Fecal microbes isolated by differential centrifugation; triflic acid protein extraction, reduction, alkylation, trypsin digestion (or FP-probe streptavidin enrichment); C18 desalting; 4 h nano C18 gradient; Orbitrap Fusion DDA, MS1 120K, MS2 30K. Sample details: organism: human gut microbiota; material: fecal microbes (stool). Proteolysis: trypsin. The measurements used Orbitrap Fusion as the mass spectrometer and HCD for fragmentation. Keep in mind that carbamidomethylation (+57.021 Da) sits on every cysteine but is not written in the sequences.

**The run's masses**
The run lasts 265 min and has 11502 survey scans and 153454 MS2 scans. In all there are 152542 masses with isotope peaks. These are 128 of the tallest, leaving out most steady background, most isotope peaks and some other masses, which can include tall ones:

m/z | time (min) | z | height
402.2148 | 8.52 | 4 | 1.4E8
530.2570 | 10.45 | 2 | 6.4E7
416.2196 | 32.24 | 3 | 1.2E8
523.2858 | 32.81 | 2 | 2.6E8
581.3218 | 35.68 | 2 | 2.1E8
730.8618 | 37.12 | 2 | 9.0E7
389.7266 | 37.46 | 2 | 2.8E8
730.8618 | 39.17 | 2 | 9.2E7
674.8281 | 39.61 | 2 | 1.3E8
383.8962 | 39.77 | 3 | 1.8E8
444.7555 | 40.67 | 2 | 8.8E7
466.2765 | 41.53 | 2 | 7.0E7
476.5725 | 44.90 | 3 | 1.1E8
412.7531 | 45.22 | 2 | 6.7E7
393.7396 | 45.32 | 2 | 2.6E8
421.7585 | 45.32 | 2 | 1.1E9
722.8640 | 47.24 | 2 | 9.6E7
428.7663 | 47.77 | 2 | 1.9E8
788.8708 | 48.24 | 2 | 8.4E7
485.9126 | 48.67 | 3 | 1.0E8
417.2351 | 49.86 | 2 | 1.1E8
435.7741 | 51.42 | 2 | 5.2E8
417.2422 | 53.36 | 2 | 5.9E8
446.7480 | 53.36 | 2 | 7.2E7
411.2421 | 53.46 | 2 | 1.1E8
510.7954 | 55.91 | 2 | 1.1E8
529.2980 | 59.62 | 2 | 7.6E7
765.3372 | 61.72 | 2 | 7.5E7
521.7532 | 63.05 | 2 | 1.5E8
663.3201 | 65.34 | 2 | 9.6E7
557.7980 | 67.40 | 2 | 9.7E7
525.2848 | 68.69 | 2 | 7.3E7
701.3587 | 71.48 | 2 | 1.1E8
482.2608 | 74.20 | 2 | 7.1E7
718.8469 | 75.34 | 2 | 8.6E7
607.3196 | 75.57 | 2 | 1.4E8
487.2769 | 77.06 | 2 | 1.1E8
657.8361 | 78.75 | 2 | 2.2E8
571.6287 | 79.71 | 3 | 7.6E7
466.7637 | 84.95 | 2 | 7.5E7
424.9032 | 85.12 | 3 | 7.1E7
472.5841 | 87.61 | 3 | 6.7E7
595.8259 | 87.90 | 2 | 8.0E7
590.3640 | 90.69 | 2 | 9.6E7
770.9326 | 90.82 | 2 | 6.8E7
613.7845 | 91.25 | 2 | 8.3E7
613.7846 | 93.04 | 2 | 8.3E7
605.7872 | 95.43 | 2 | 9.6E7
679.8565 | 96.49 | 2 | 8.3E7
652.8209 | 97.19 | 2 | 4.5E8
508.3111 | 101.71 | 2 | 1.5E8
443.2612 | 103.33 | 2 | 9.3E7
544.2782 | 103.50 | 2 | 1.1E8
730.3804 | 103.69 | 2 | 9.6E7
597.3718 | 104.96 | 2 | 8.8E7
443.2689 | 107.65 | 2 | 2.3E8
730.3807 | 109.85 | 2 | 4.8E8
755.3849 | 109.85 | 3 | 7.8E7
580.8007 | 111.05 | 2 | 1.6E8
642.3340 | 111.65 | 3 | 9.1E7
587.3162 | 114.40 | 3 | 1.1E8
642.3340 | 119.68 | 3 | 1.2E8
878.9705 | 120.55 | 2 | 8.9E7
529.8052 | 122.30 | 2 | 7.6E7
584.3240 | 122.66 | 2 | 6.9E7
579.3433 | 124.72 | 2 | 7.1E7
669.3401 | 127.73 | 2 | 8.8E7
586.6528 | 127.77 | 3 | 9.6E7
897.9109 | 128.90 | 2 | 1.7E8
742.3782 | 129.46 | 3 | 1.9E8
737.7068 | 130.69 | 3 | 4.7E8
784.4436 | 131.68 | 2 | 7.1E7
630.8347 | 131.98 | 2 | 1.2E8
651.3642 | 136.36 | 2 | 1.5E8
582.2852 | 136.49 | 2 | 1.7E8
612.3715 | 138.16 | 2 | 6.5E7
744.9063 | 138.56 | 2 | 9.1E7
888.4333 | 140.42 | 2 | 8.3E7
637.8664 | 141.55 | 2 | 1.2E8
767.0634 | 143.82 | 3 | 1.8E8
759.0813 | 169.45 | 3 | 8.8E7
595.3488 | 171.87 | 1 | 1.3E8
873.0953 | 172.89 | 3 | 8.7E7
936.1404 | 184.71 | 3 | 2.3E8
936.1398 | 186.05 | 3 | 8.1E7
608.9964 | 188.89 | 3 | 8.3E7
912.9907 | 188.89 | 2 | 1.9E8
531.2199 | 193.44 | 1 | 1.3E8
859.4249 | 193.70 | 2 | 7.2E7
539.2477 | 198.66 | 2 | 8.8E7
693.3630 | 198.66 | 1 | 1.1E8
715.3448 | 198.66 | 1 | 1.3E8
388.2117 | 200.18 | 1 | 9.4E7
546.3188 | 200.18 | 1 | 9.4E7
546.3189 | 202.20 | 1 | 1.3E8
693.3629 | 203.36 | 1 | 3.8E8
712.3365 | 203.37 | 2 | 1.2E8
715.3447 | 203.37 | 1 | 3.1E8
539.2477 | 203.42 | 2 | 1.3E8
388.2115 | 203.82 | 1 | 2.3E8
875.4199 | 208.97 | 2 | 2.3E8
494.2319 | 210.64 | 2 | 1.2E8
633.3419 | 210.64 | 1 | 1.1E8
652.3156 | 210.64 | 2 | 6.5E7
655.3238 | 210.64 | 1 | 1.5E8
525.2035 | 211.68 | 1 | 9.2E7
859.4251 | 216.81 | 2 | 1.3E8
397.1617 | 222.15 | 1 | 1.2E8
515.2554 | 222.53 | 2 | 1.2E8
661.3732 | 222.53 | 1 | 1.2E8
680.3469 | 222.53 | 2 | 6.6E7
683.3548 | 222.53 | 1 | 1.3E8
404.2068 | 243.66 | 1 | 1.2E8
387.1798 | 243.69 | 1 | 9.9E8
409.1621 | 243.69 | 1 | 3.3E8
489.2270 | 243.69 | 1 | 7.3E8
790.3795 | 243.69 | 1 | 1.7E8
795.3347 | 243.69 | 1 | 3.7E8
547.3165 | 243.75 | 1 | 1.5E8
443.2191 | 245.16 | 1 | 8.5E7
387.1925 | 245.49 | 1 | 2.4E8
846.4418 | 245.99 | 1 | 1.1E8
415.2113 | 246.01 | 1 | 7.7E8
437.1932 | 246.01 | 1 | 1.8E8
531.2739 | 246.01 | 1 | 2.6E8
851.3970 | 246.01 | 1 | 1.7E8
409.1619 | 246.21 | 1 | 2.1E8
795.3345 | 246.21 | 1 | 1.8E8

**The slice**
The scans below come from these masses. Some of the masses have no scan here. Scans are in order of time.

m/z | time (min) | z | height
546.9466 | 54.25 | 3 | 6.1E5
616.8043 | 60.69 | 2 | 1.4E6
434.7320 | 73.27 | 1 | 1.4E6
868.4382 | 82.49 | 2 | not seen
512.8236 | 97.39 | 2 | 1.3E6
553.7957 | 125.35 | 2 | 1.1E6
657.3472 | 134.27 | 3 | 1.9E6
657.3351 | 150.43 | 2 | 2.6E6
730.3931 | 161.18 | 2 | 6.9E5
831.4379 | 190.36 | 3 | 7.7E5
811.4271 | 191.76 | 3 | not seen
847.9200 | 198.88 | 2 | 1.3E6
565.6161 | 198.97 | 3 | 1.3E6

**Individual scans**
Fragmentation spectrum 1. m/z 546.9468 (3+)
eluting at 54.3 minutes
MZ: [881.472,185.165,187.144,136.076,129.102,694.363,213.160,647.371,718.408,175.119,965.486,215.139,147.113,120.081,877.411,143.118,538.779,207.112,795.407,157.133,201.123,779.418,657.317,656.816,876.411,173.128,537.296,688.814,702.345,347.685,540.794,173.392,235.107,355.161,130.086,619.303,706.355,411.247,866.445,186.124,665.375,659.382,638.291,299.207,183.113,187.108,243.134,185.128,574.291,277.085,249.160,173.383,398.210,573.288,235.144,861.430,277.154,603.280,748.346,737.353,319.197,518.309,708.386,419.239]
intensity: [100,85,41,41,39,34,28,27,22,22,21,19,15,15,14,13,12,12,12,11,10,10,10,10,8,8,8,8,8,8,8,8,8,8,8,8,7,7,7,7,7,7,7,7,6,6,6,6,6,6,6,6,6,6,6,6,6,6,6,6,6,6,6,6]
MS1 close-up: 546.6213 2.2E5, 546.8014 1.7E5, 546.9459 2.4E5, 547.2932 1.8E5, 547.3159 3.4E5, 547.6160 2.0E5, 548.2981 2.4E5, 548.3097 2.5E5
Labelled peaks: {"175.119": "y(1)", "411.247": "y(3)", "694.363": "y(6)", "347.685": "y(6)(2+)", "795.407": "y(7)", "398.210": "y(7)(2+)", "866.445": "y(8)", "277.085": "b(2)", "603.280": "b(6)", "702.345": "b(7)", "881.472": "b(10)-CH4SO"}
Matches:
- M(ox)EVGAVVAATPADHVR (90%)

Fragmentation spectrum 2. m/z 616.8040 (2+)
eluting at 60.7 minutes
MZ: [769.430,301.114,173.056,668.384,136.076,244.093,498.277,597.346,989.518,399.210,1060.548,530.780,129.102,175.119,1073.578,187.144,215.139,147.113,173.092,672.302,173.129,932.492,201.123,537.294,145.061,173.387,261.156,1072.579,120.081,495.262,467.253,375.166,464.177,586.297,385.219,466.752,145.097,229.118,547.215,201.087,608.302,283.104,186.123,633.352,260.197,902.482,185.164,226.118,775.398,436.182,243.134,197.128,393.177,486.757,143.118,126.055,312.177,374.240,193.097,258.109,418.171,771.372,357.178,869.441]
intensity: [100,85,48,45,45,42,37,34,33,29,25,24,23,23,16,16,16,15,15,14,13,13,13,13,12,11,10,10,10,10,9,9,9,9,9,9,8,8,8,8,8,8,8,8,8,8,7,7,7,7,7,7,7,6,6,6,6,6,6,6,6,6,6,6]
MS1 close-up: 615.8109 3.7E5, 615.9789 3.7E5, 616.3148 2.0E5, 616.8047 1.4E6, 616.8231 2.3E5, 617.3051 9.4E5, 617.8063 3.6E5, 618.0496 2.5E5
Labelled peaks: {"175.119": "y(1)", "312.177": "y(2)", "399.210": "y(3)", "498.277": "y(4)", "597.346": "y(5)", "668.384": "y(6)", "769.430": "y(7)", "385.219": "y(7)(2+)", "932.492": "y(8)", "466.752": "y(8)(2+)", "989.518": "y(9)", "495.262": "y(9)(2+)", "1060.548": "y(10)", "530.780": "y(10)(2+)", "173.056": "b(1)", "244.093": "b(2)", "301.114": "b(3)", "464.177": "b(4)", "283.104": "b(3)-H2O", "547.215": "b(5)-H2O", "145.061": "a(1)", "436.182": "a(4)", "145.097": "int(TA-CO)", "173.092": "int(TA)", "393.177": "int(AGYT)", "136.076": "imm. Y", "467.253": "y(8)(2+) iso1"}
Matches:
- (carb)-EAGYTAVVSHR (90%)

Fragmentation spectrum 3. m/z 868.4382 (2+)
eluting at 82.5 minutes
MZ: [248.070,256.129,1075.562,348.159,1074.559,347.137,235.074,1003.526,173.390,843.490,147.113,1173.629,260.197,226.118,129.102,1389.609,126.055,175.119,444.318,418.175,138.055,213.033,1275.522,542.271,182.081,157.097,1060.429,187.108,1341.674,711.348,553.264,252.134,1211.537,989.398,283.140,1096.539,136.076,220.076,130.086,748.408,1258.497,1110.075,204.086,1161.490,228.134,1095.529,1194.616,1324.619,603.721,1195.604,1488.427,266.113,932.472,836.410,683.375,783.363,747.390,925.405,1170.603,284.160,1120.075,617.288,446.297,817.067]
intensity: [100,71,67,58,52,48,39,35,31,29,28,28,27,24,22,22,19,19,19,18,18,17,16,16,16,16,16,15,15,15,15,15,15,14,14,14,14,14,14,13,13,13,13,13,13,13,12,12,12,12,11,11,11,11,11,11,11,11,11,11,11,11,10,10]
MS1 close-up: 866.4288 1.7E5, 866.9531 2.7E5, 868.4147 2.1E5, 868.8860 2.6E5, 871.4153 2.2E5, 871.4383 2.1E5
Labelled peaks: {"147.113": "y(1)", "260.197": "y(2)", "446.297": "y(4)", "932.472": "y(8)", "1095.529": "y(9)", "1194.616": "y(10)", "1341.674": "y(11)", "542.271": "b(5)", "129.102": "y(1)-H2O", "130.086": "y(1)-NH3", "136.076": "imm. Y", "1096.539": "y(9) iso1"}
Matches:
- LGSHFVYENQDVSIK (90%)

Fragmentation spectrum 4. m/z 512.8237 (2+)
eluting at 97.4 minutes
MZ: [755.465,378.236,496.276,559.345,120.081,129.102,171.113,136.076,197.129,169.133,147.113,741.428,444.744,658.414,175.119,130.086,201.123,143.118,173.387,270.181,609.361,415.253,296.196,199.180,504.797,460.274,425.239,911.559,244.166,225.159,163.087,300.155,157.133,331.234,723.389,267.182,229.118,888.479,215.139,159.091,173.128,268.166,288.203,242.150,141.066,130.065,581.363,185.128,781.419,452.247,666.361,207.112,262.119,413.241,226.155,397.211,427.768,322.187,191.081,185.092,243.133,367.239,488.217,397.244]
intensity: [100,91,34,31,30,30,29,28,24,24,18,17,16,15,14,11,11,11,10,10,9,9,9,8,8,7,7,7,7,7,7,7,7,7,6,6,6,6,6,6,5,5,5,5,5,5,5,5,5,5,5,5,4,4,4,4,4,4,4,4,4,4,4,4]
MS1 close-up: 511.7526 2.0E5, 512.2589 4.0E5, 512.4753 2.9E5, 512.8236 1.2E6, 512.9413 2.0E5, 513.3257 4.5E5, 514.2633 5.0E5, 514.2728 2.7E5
Labelled peaks: {"147.113": "y(1)", "331.234": "y(3)", "460.274": "y(4)", "559.345": "y(5)", "658.414": "y(6)", "755.465": "y(7)", "378.236": "y(7)(2+)", "427.768": "y(8)(2+)", "911.559": "y(9)", "171.113": "b(2)", "270.181": "b(3)", "367.239": "b(4)", "129.102": "y(1)-H2O", "130.086": "y(1)-NH3", "143.118": "a(2)", "157.133": "int(AI-CO)", "169.133": "int(VP-CO)", "185.128": "int(AI)", "197.129": "int(VP)", "201.123": "int(VE-CO)", "229.118": "int(VE)", "296.196": "int(VPV)", "300.155": "int(VEA)", "413.241": "int(VEAI)", "425.239": "int(PVVE)", "496.276": "int(PVVEA)", "609.361": "int(PVVEAI)"}
Matches:
- LGVPVVEAIK (99%)

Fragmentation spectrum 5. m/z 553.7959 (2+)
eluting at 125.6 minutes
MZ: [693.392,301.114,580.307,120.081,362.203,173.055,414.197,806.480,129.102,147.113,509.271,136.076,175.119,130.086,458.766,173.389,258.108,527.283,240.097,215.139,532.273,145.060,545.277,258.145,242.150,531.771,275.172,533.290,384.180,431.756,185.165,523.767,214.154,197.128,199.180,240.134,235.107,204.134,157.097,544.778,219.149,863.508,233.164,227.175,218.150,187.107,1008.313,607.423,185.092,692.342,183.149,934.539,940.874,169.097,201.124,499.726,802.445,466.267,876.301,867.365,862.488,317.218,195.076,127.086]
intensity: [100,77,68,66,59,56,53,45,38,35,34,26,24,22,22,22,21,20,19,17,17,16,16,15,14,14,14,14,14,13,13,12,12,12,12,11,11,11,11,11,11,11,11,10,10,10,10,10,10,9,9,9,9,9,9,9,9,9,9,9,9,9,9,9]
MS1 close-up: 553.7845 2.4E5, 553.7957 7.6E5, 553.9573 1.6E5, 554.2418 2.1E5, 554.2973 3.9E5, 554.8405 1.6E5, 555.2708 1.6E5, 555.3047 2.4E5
Labelled peaks: {"147.113": "y(1)", "275.172": "y(2)", "362.203": "y(3)", "509.271": "y(4)", "580.307": "y(5)", "693.392": "y(6)", "806.480": "y(7)", "934.539": "y(8)", "173.055": "b(1)", "301.114": "b(2)", "414.197": "b(3)", "527.283": "b(4)", "129.102": "y(1)-H2O", "130.086": "y(1)-NH3", "258.145": "y(2)-NH3", "458.766": "y(8)-H2O(2+)", "145.060": "a(1)", "545.277": "precursor-NH3(2+)", "199.180": "int(IL-CO)", "214.154": "int(QI-CO)", "227.175": "int(IL)", "235.107": "int(FS)", "242.150": "int(QI)", "120.081": "imm. F"}
Matches:
- (carb)-EQILAFSQK (90%)

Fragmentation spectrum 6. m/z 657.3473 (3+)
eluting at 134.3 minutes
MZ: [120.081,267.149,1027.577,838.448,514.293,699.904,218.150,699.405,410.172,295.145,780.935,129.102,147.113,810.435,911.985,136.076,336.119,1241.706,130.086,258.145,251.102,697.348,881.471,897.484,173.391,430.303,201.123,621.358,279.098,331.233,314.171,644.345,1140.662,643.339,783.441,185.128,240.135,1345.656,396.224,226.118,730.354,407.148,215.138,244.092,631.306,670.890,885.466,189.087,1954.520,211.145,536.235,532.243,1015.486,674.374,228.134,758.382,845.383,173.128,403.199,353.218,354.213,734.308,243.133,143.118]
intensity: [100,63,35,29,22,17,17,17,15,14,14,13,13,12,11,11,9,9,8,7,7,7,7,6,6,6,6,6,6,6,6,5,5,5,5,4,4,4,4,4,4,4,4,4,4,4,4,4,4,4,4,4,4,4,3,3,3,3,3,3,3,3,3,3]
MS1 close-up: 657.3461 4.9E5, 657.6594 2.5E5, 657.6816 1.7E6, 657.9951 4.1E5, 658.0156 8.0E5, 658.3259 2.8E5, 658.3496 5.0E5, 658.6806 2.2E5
Labelled peaks: no assignments
Matches: no reliable match

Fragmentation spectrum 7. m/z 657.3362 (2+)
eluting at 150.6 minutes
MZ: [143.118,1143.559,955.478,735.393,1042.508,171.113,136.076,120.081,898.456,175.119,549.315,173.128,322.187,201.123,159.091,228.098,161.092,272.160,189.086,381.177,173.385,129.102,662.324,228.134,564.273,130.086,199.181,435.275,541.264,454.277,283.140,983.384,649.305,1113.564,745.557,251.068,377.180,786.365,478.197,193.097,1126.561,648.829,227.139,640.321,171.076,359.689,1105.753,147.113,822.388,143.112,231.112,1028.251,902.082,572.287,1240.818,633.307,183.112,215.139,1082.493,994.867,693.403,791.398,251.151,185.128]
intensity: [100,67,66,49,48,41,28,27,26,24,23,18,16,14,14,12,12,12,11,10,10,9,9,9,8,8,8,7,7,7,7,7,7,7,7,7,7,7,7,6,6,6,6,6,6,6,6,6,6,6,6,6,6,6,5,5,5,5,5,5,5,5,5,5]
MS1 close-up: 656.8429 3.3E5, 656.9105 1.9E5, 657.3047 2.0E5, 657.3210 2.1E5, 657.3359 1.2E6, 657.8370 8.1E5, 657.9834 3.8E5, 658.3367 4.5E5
Labelled peaks: {"175.119": "y(1)", "322.187": "y(2)", "435.275": "y(3)", "549.315": "y(4)", "735.393": "y(5)", "898.456": "y(6)", "955.478": "y(7)", "1042.508": "y(8)", "1143.559": "y(9)", "572.287": "y(9)(2+)", "171.113": "b(2)", "272.160": "b(3)", "359.689": "y(5)-NH3(2+)", "143.118": "a(2)", "161.092": "int(TS-CO)", "171.076": "int(TS-H2O)", "173.128": "int(VT-CO)", "183.112": "int(VT-H2O)", "189.086": "int(TS)", "201.123": "int(VT)", "228.134": "int(NL)", "120.081": "imm. F", "136.076": "imm. Y", "159.091": "imm. W"}
Matches:
- AVTSGYWNLFR (99%)

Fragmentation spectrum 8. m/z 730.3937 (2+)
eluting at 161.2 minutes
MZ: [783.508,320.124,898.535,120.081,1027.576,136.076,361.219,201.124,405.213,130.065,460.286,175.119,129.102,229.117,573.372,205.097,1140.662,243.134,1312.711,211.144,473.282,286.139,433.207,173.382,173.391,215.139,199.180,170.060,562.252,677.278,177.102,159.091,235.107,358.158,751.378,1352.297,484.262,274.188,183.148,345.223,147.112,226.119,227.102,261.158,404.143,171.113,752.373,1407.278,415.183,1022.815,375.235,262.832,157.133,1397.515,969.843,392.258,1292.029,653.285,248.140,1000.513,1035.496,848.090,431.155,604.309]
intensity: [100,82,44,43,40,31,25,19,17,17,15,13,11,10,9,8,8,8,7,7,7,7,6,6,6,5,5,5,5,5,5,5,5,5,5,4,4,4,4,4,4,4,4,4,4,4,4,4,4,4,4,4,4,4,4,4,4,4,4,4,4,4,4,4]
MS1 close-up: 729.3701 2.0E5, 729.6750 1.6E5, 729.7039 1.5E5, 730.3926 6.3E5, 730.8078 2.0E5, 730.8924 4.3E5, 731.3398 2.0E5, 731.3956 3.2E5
Labelled peaks: {"175.119": "y(1)", "274.188": "y(2)", "361.219": "y(3)", "460.286": "y(4)", "573.372": "y(5)", "783.508": "y(7)", "392.258": "y(7)(2+)", "898.535": "y(8)", "1027.576": "y(9)", "1140.662": "y(10)", "1312.711": "y(12)", "205.097": "b(2)", "320.124": "b(3)", "433.207": "b(4)", "562.252": "b(5)", "677.278": "b(6)", "177.102": "a(2)", "405.213": "a(4)", "183.148": "int(PL-CO)", "201.124": "int(DL-CO)", "211.144": "int(PL)", "215.139": "int(LE-CO)", "229.117": "int(DL)", "243.134": "int(LE)", "286.139": "int(GDL)", "358.158": "int(DLE)", "415.183": "int(GDLE)", "120.081": "imm. F"}
Matches:
- FGDLEDPLLVSVR (99%)

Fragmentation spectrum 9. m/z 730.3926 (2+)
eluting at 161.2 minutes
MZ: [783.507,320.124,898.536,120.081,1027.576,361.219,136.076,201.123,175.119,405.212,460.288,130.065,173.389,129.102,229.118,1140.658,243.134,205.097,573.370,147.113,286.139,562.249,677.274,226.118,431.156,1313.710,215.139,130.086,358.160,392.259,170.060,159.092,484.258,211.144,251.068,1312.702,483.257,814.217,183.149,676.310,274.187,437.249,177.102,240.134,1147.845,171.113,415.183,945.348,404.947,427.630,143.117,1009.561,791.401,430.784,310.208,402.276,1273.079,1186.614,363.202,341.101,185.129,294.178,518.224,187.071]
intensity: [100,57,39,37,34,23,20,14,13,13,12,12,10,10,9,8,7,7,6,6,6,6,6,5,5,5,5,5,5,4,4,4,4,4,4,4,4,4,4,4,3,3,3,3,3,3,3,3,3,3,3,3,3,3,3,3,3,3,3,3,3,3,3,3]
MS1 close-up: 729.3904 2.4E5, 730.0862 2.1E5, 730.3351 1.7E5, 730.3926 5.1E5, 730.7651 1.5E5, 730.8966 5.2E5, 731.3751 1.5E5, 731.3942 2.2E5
The same precursor as scan 8 and at about the same time. Recurring here: scan 8's y(4), y(5), y(7), y(7)(2+), y(8), y(9), y(10) and y(12).
Labelled peaks: {"175.119": "y(1)", "274.187": "y(2)", "361.219": "y(3)", "460.288": "y(4)", "573.370": "y(5)", "783.507": "y(7)", "392.259": "y(7)(2+)", "898.536": "y(8)", "1027.576": "y(9)", "1140.658": "y(10)", "1312.702": "y(12)", "205.097": "b(2)", "320.124": "b(3)", "562.249": "b(5)", "677.274": "b(6)", "1009.561": "y(9)-H2O", "177.102": "a(2)", "183.149": "int(PL-CO)", "201.123": "int(DL-CO)", "211.144": "int(PL)", "215.139": "int(LE-CO)", "229.118": "int(DL)", "243.134": "int(LE)", "286.139": "int(GDL)", "358.160": "int(DLE)", "415.183": "int(GDLE)", "120.081": "imm. F", "1313.710": "y(12) iso1"}
Matches:
- FGDLEDPLLVSVR (99%)

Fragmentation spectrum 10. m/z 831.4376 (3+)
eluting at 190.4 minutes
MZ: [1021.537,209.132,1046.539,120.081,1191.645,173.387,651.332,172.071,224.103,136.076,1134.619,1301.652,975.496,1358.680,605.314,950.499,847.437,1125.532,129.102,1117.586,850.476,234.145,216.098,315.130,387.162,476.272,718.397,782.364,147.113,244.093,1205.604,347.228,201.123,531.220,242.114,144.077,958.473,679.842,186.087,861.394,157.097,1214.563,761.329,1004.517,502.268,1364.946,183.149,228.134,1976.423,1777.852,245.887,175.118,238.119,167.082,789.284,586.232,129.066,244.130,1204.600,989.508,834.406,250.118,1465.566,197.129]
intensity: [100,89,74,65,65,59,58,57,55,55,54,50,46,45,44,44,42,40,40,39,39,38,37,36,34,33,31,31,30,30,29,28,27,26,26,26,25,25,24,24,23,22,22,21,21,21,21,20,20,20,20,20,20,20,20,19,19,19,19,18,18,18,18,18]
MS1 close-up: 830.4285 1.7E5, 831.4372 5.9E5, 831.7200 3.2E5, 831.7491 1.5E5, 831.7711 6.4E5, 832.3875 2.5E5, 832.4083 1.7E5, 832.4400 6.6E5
Labelled peaks: {"147.113": "y(1)", "234.145": "y(2)", "347.228": "y(3)", "476.272": "y(4)", "605.314": "y(5)", "718.397": "y(6)", "847.437": "y(7)", "975.496": "y(8)", "1046.539": "y(9)", "1204.600": "y(11)", "1301.652": "y(12)", "651.332": "y(12)(2+)", "1358.680": "y(13)", "679.842": "y(13)(2+)", "172.071": "b(1)", "387.162": "b(4)", "950.499": "b(9)", "1021.537": "b(10)", "1134.619": "b(11)", "1191.645": "b(12)", "129.102": "y(1)-H2O", "958.473": "y(8)-NH3", "834.406": "b(8)-NH3", "1004.517": "b(10)-NH3", "502.268": "b(10)-H2O(2+)", "144.077": "a(1)", "129.066": "int(GA)", "201.123": "int(TV)", "216.098": "int(SGA)", "224.103": "int(GPS-H2O)", "242.114": "int(GPS)"}
Matches:
- (carb)-QSGAIIHTVALGPSAAQELEELSK (65%)

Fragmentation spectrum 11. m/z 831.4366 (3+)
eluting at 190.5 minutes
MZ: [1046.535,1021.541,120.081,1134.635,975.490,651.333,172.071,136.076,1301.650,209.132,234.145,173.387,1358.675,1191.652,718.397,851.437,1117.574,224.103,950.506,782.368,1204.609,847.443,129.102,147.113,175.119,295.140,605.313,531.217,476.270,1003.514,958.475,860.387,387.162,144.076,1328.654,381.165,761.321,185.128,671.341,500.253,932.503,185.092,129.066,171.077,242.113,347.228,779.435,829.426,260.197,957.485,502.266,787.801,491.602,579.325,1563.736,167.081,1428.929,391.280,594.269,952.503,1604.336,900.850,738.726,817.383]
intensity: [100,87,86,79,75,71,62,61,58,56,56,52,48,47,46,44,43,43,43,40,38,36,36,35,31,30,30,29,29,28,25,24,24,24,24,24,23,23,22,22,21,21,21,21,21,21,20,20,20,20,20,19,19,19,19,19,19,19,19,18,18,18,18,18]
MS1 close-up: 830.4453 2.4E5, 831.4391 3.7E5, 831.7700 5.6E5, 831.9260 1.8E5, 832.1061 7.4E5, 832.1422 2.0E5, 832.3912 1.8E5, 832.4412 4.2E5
Labelled peaks: {"147.113": "y(1)", "234.145": "y(2)", "347.228": "y(3)", "476.270": "y(4)", "605.313": "y(5)", "718.397": "y(6)", "847.443": "y(7)", "975.490": "y(8)", "1046.535": "y(9)", "1117.574": "y(10)", "1204.609": "y(11)", "1301.650": "y(12)", "651.333": "y(12)(2+)", "1358.675": "y(13)", "172.071": "b(1)", "387.162": "b(4)", "851.437": "b(8)", "950.506": "b(9)", "1021.541": "b(10)", "1134.635": "b(11)", "1191.652": "b(12)", "129.102": "y(1)-H2O", "829.426": "y(7)-H2O", "957.485": "y(8)-H2O", "958.475": "y(8)-NH3", "932.503": "b(9)-H2O", "502.266": "b(10)-H2O(2+)", "144.076": "a(1)", "129.066": "int(GA)", "167.081": "int(PS-H2O)", "185.092": "int(PS)", "185.128": "int(AI)", "224.103": "int(GPS-H2O)", "242.113": "int(GPS)"}
Matches:
- (carb)-QSGAIIHTVALGPSAAQELEELSK (90%)

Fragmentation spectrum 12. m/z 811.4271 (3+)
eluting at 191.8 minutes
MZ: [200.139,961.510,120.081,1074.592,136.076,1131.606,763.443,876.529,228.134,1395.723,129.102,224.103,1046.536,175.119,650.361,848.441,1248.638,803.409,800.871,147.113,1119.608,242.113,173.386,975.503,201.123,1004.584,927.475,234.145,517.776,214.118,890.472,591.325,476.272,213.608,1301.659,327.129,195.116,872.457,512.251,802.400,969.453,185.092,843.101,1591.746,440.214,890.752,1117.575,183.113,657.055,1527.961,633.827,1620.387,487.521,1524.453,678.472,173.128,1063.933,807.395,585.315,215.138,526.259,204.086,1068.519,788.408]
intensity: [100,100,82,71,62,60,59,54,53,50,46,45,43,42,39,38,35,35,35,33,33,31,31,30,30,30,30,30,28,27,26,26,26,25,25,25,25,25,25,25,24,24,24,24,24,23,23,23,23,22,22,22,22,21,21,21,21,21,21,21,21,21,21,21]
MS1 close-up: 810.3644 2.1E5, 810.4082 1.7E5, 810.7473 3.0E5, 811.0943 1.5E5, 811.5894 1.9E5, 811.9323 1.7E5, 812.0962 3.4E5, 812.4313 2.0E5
Relative to scan 11, this peptide measures about 60.03 Da lighter. The peaks in common include scan 11's y(1), y(2), y(4), y(8), y(9), y(10) and y(12). Shifted by that mass: that scan's b(4) to 327.129, b(9) to 890.472, b(10) to 961.510, b(11) to 1074.592, b(12) to 1131.606.
Labelled peaks: {"147.113": "y(1)", "234.145": "y(2)", "476.272": "y(4)", "975.503": "y(8)", "1046.536": "y(9)", "1117.575": "y(10)", "1301.659": "y(12)", "327.129": "b(4)", "440.214": "b(5)", "890.472": "b(9)", "961.510": "b(10)", "1074.592": "b(11)", "1131.606": "b(12)", "129.102": "y(1)-H2O", "872.457": "b(9)-H2O", "224.103": "int(GPS-H2O)", "242.113": "int(GPS)"}
Matches:
- (pyro)-QSGAIIHTVALGPSAAQELEELSK (99%)

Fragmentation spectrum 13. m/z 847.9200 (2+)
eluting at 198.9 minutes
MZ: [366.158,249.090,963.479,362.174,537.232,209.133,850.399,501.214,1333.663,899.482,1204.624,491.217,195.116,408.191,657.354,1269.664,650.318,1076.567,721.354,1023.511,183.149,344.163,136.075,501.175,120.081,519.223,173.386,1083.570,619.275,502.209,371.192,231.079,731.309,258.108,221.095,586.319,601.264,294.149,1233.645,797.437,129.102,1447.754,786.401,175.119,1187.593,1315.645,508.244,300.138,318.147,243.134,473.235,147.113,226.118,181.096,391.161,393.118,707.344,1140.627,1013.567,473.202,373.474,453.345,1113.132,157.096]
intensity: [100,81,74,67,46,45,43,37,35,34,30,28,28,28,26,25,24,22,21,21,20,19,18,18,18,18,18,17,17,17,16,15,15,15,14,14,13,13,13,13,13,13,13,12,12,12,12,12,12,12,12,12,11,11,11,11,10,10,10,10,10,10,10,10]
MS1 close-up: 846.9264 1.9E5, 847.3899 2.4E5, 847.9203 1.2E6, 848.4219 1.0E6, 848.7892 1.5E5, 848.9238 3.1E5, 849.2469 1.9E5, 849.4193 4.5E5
Labelled peaks: {"147.113": "y(1)", "294.149": "y(2)", "408.191": "y(3)", "537.232": "y(4)", "650.318": "y(5)", "721.354": "y(6)", "850.399": "y(7)", "963.479": "y(8)", "1076.567": "y(9)", "1204.624": "y(10)", "1333.663": "y(11)", "249.090": "b(2)", "362.174": "b(3)", "491.217": "b(4)", "619.275": "b(5)", "129.102": "y(1)-H2O", "391.161": "y(3)-NH3", "519.223": "y(4)-H2O", "586.319": "y(5)-CH4SO", "657.354": "y(6)-CH4SO", "786.401": "y(7)-CH4SO", "899.482": "y(8)-CH4SO", "473.235": "y(8)-H2O(2+)", "1140.627": "y(10)-CH4SO", "1187.593": "y(10)-NH3", "1269.664": "y(11)-CH4SO", "1315.645": "y(11)-H2O", "231.079": "b(2)-H2O", "344.163": "b(3)-H2O", "473.202": "b(4)-H2O", "601.264": "b(5)-H2O", "221.095": "a(2)", "243.134": "int(IE)", "258.108": "int(EQ)", "371.192": "int(IEQ)"}
Matches:
- M(ox)TIEQILEAIENM(ox)K (99%)

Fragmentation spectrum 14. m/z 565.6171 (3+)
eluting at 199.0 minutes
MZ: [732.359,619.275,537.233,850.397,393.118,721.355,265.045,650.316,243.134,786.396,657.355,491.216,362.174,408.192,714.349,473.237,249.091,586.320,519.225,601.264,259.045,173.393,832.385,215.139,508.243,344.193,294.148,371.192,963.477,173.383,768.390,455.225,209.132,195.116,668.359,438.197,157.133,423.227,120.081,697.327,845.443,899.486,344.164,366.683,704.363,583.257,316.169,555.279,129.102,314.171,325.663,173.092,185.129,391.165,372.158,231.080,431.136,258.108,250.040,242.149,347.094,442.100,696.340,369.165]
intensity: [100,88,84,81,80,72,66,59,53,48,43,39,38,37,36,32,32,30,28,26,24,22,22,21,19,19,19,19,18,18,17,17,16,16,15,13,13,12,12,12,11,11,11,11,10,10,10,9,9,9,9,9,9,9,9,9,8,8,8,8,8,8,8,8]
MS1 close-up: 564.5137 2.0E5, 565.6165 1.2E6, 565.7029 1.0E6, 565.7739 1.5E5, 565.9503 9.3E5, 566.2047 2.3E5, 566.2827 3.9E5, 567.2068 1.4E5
The same neutral mass as scan 13, at another charge and at about the same time. Recurring here: that scan's b(5), y(2), y(3), y(4), y(5), y(6), y(7) and y(8).
Labelled peaks: {"294.148": "y(2)", "408.192": "y(3)", "537.233": "y(4)", "650.316": "y(5)", "325.663": "y(5)(2+)", "721.355": "y(6)", "850.397": "y(7)", "963.477": "y(8)", "249.091": "b(2)", "362.174": "b(3)", "491.216": "b(4)", "619.275": "b(5)", "732.359": "b(6)", "845.443": "b(7)", "129.102": "y(1)-H2O", "344.193": "y(3)-CH4SO", "391.165": "y(3)-NH3", "519.225": "y(4)-H2O", "586.320": "y(5)-CH4SO", "657.355": "y(6)-CH4SO", "786.396": "y(7)-CH4SO", "832.385": "y(7)-H2O", "899.486": "y(8)-CH4SO", "473.237": "y(8)-H2O(2+)", "231.080": "b(2)-H2O", "344.164": "b(3)-H2O", "555.279": "b(5)-CH4SO", "601.264": "b(5)-H2O", "668.359": "b(6)-CH4SO", "714.349": "b(6)-H2O", "704.363": "a(6)", "157.133": "int(AI-CO)", "185.129": "int(AI)", "215.139": "int(TI)", "242.149": "int(QI)", "243.134": "int(IE)", "258.108": "int(EQ)", "314.171": "int(LEA)", "371.192": "int(IEQ)"}
Matches:
- M(ox)TIEQILEAIENM(ox)K (99%)

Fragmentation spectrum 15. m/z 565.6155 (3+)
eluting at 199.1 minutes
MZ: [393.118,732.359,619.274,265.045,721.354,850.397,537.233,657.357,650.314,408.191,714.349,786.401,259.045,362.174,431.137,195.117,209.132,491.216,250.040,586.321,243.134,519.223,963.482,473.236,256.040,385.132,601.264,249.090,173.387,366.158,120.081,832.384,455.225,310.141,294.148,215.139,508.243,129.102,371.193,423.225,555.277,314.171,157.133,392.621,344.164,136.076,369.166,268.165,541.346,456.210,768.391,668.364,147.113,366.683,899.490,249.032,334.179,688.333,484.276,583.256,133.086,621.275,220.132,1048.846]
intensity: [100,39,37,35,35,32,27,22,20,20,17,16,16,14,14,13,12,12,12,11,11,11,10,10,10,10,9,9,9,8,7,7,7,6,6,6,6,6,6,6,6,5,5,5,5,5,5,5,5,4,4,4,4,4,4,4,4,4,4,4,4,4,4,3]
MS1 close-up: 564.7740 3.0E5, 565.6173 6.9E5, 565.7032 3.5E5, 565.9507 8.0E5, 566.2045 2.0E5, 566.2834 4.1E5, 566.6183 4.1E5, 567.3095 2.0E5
The same neutral mass as scan 13, in a different charge state and at about the same time. Recurring here: that scan's y(1), y(2), y(3), y(4), y(5), y(6), y(7) and y(8).
Labelled peaks: {"147.113": "y(1)", "294.148": "y(2)", "408.191": "y(3)", "537.233": "y(4)", "650.314": "y(5)", "721.354": "y(6)", "850.397": "y(7)", "963.482": "y(8)", "249.090": "b(2)", "362.174": "b(3)", "491.216": "b(4)", "619.274": "b(5)", "732.359": "b(6)", "129.102": "y(1)-H2O", "519.223": "y(4)-H2O", "586.321": "y(5)-CH4SO", "657.357": "y(6)-CH4SO", "786.401": "y(7)-CH4SO", "832.384": "y(7)-H2O", "473.236": "y(8)-H2O(2+)", "344.164": "b(3)-H2O", "555.277": "b(5)-CH4SO", "601.264": "b(5)-H2O", "668.364": "b(6)-CH4SO", "714.349": "b(6)-H2O", "334.179": "a(3)", "215.139": "int(TI)", "243.134": "int(IE)", "314.171": "int(LEA)", "371.193": "int(IEQ)", "484.276": "int(IEQI)"}
Matches:
- M(ox)TIEQILEAIENM(ox)K (99%)

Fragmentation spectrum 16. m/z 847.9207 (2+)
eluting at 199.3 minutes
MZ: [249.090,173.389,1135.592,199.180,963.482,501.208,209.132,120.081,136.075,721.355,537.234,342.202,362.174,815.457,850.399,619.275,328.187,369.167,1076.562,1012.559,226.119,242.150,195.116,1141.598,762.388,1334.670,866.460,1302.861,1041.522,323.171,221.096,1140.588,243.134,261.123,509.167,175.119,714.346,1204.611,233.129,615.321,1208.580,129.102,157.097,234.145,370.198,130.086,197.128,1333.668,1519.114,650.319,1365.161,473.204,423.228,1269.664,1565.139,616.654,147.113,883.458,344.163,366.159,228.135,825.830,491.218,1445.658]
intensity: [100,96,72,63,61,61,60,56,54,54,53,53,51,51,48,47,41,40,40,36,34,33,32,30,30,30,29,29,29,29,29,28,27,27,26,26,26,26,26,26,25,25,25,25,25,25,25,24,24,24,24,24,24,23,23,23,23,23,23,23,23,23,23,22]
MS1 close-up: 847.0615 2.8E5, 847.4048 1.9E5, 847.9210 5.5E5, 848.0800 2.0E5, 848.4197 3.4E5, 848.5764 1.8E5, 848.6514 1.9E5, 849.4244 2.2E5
Same precursor as scan 13 and at about the same time. Recurring here: that scan's y(1), y(4), y(5), y(6), y(7), y(8), y(9) and y(11).
Labelled peaks: {"147.113": "y(1)", "537.234": "y(4)", "650.319": "y(5)", "721.355": "y(6)", "850.399": "y(7)", "963.482": "y(8)", "1076.562": "y(9)", "1333.668": "y(11)", "249.090": "b(2)", "362.174": "b(3)", "491.218": "b(4)", "619.275": "b(5)", "129.102": "y(1)-H2O", "130.086": "y(1)-NH3", "1269.664": "y(11)-CH4SO", "344.163": "b(3)-H2O", "473.204": "b(4)-H2O", "714.346": "b(6)-H2O", "1140.588": "b(10)-H2O", "221.096": "a(2)", "1141.598": "b(10)-H2O iso1", "1334.670": "y(11) iso1"}
Matches:
- M(ox)TIEQILEAIENM(ox)K (99%)

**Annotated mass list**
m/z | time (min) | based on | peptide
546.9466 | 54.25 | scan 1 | M(ox)EVGAVVAATPADHVR
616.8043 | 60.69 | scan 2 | (carb)-EAGYTAVVSHR
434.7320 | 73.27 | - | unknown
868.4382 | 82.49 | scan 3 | LGSHFVYENQDVSIK
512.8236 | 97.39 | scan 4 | LGVPVVEAIK
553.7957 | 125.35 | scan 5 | (carb)-EQILAFSQK
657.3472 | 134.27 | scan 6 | unknown
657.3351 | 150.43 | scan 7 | AVTSGYWNLFR
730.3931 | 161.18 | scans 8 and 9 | FGDLEDPLLVSVR
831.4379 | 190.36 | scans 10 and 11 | (carb)-QSGAIIHTVALGPSAAQELEELSK
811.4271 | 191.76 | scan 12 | (pyro)-QSGAIIHTVALGPSAAQELEELSK
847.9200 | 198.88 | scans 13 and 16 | M(ox)TIEQILEAIENM(ox)K
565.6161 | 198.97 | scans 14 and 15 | M(ox)TIEQILEAIENM(ox)K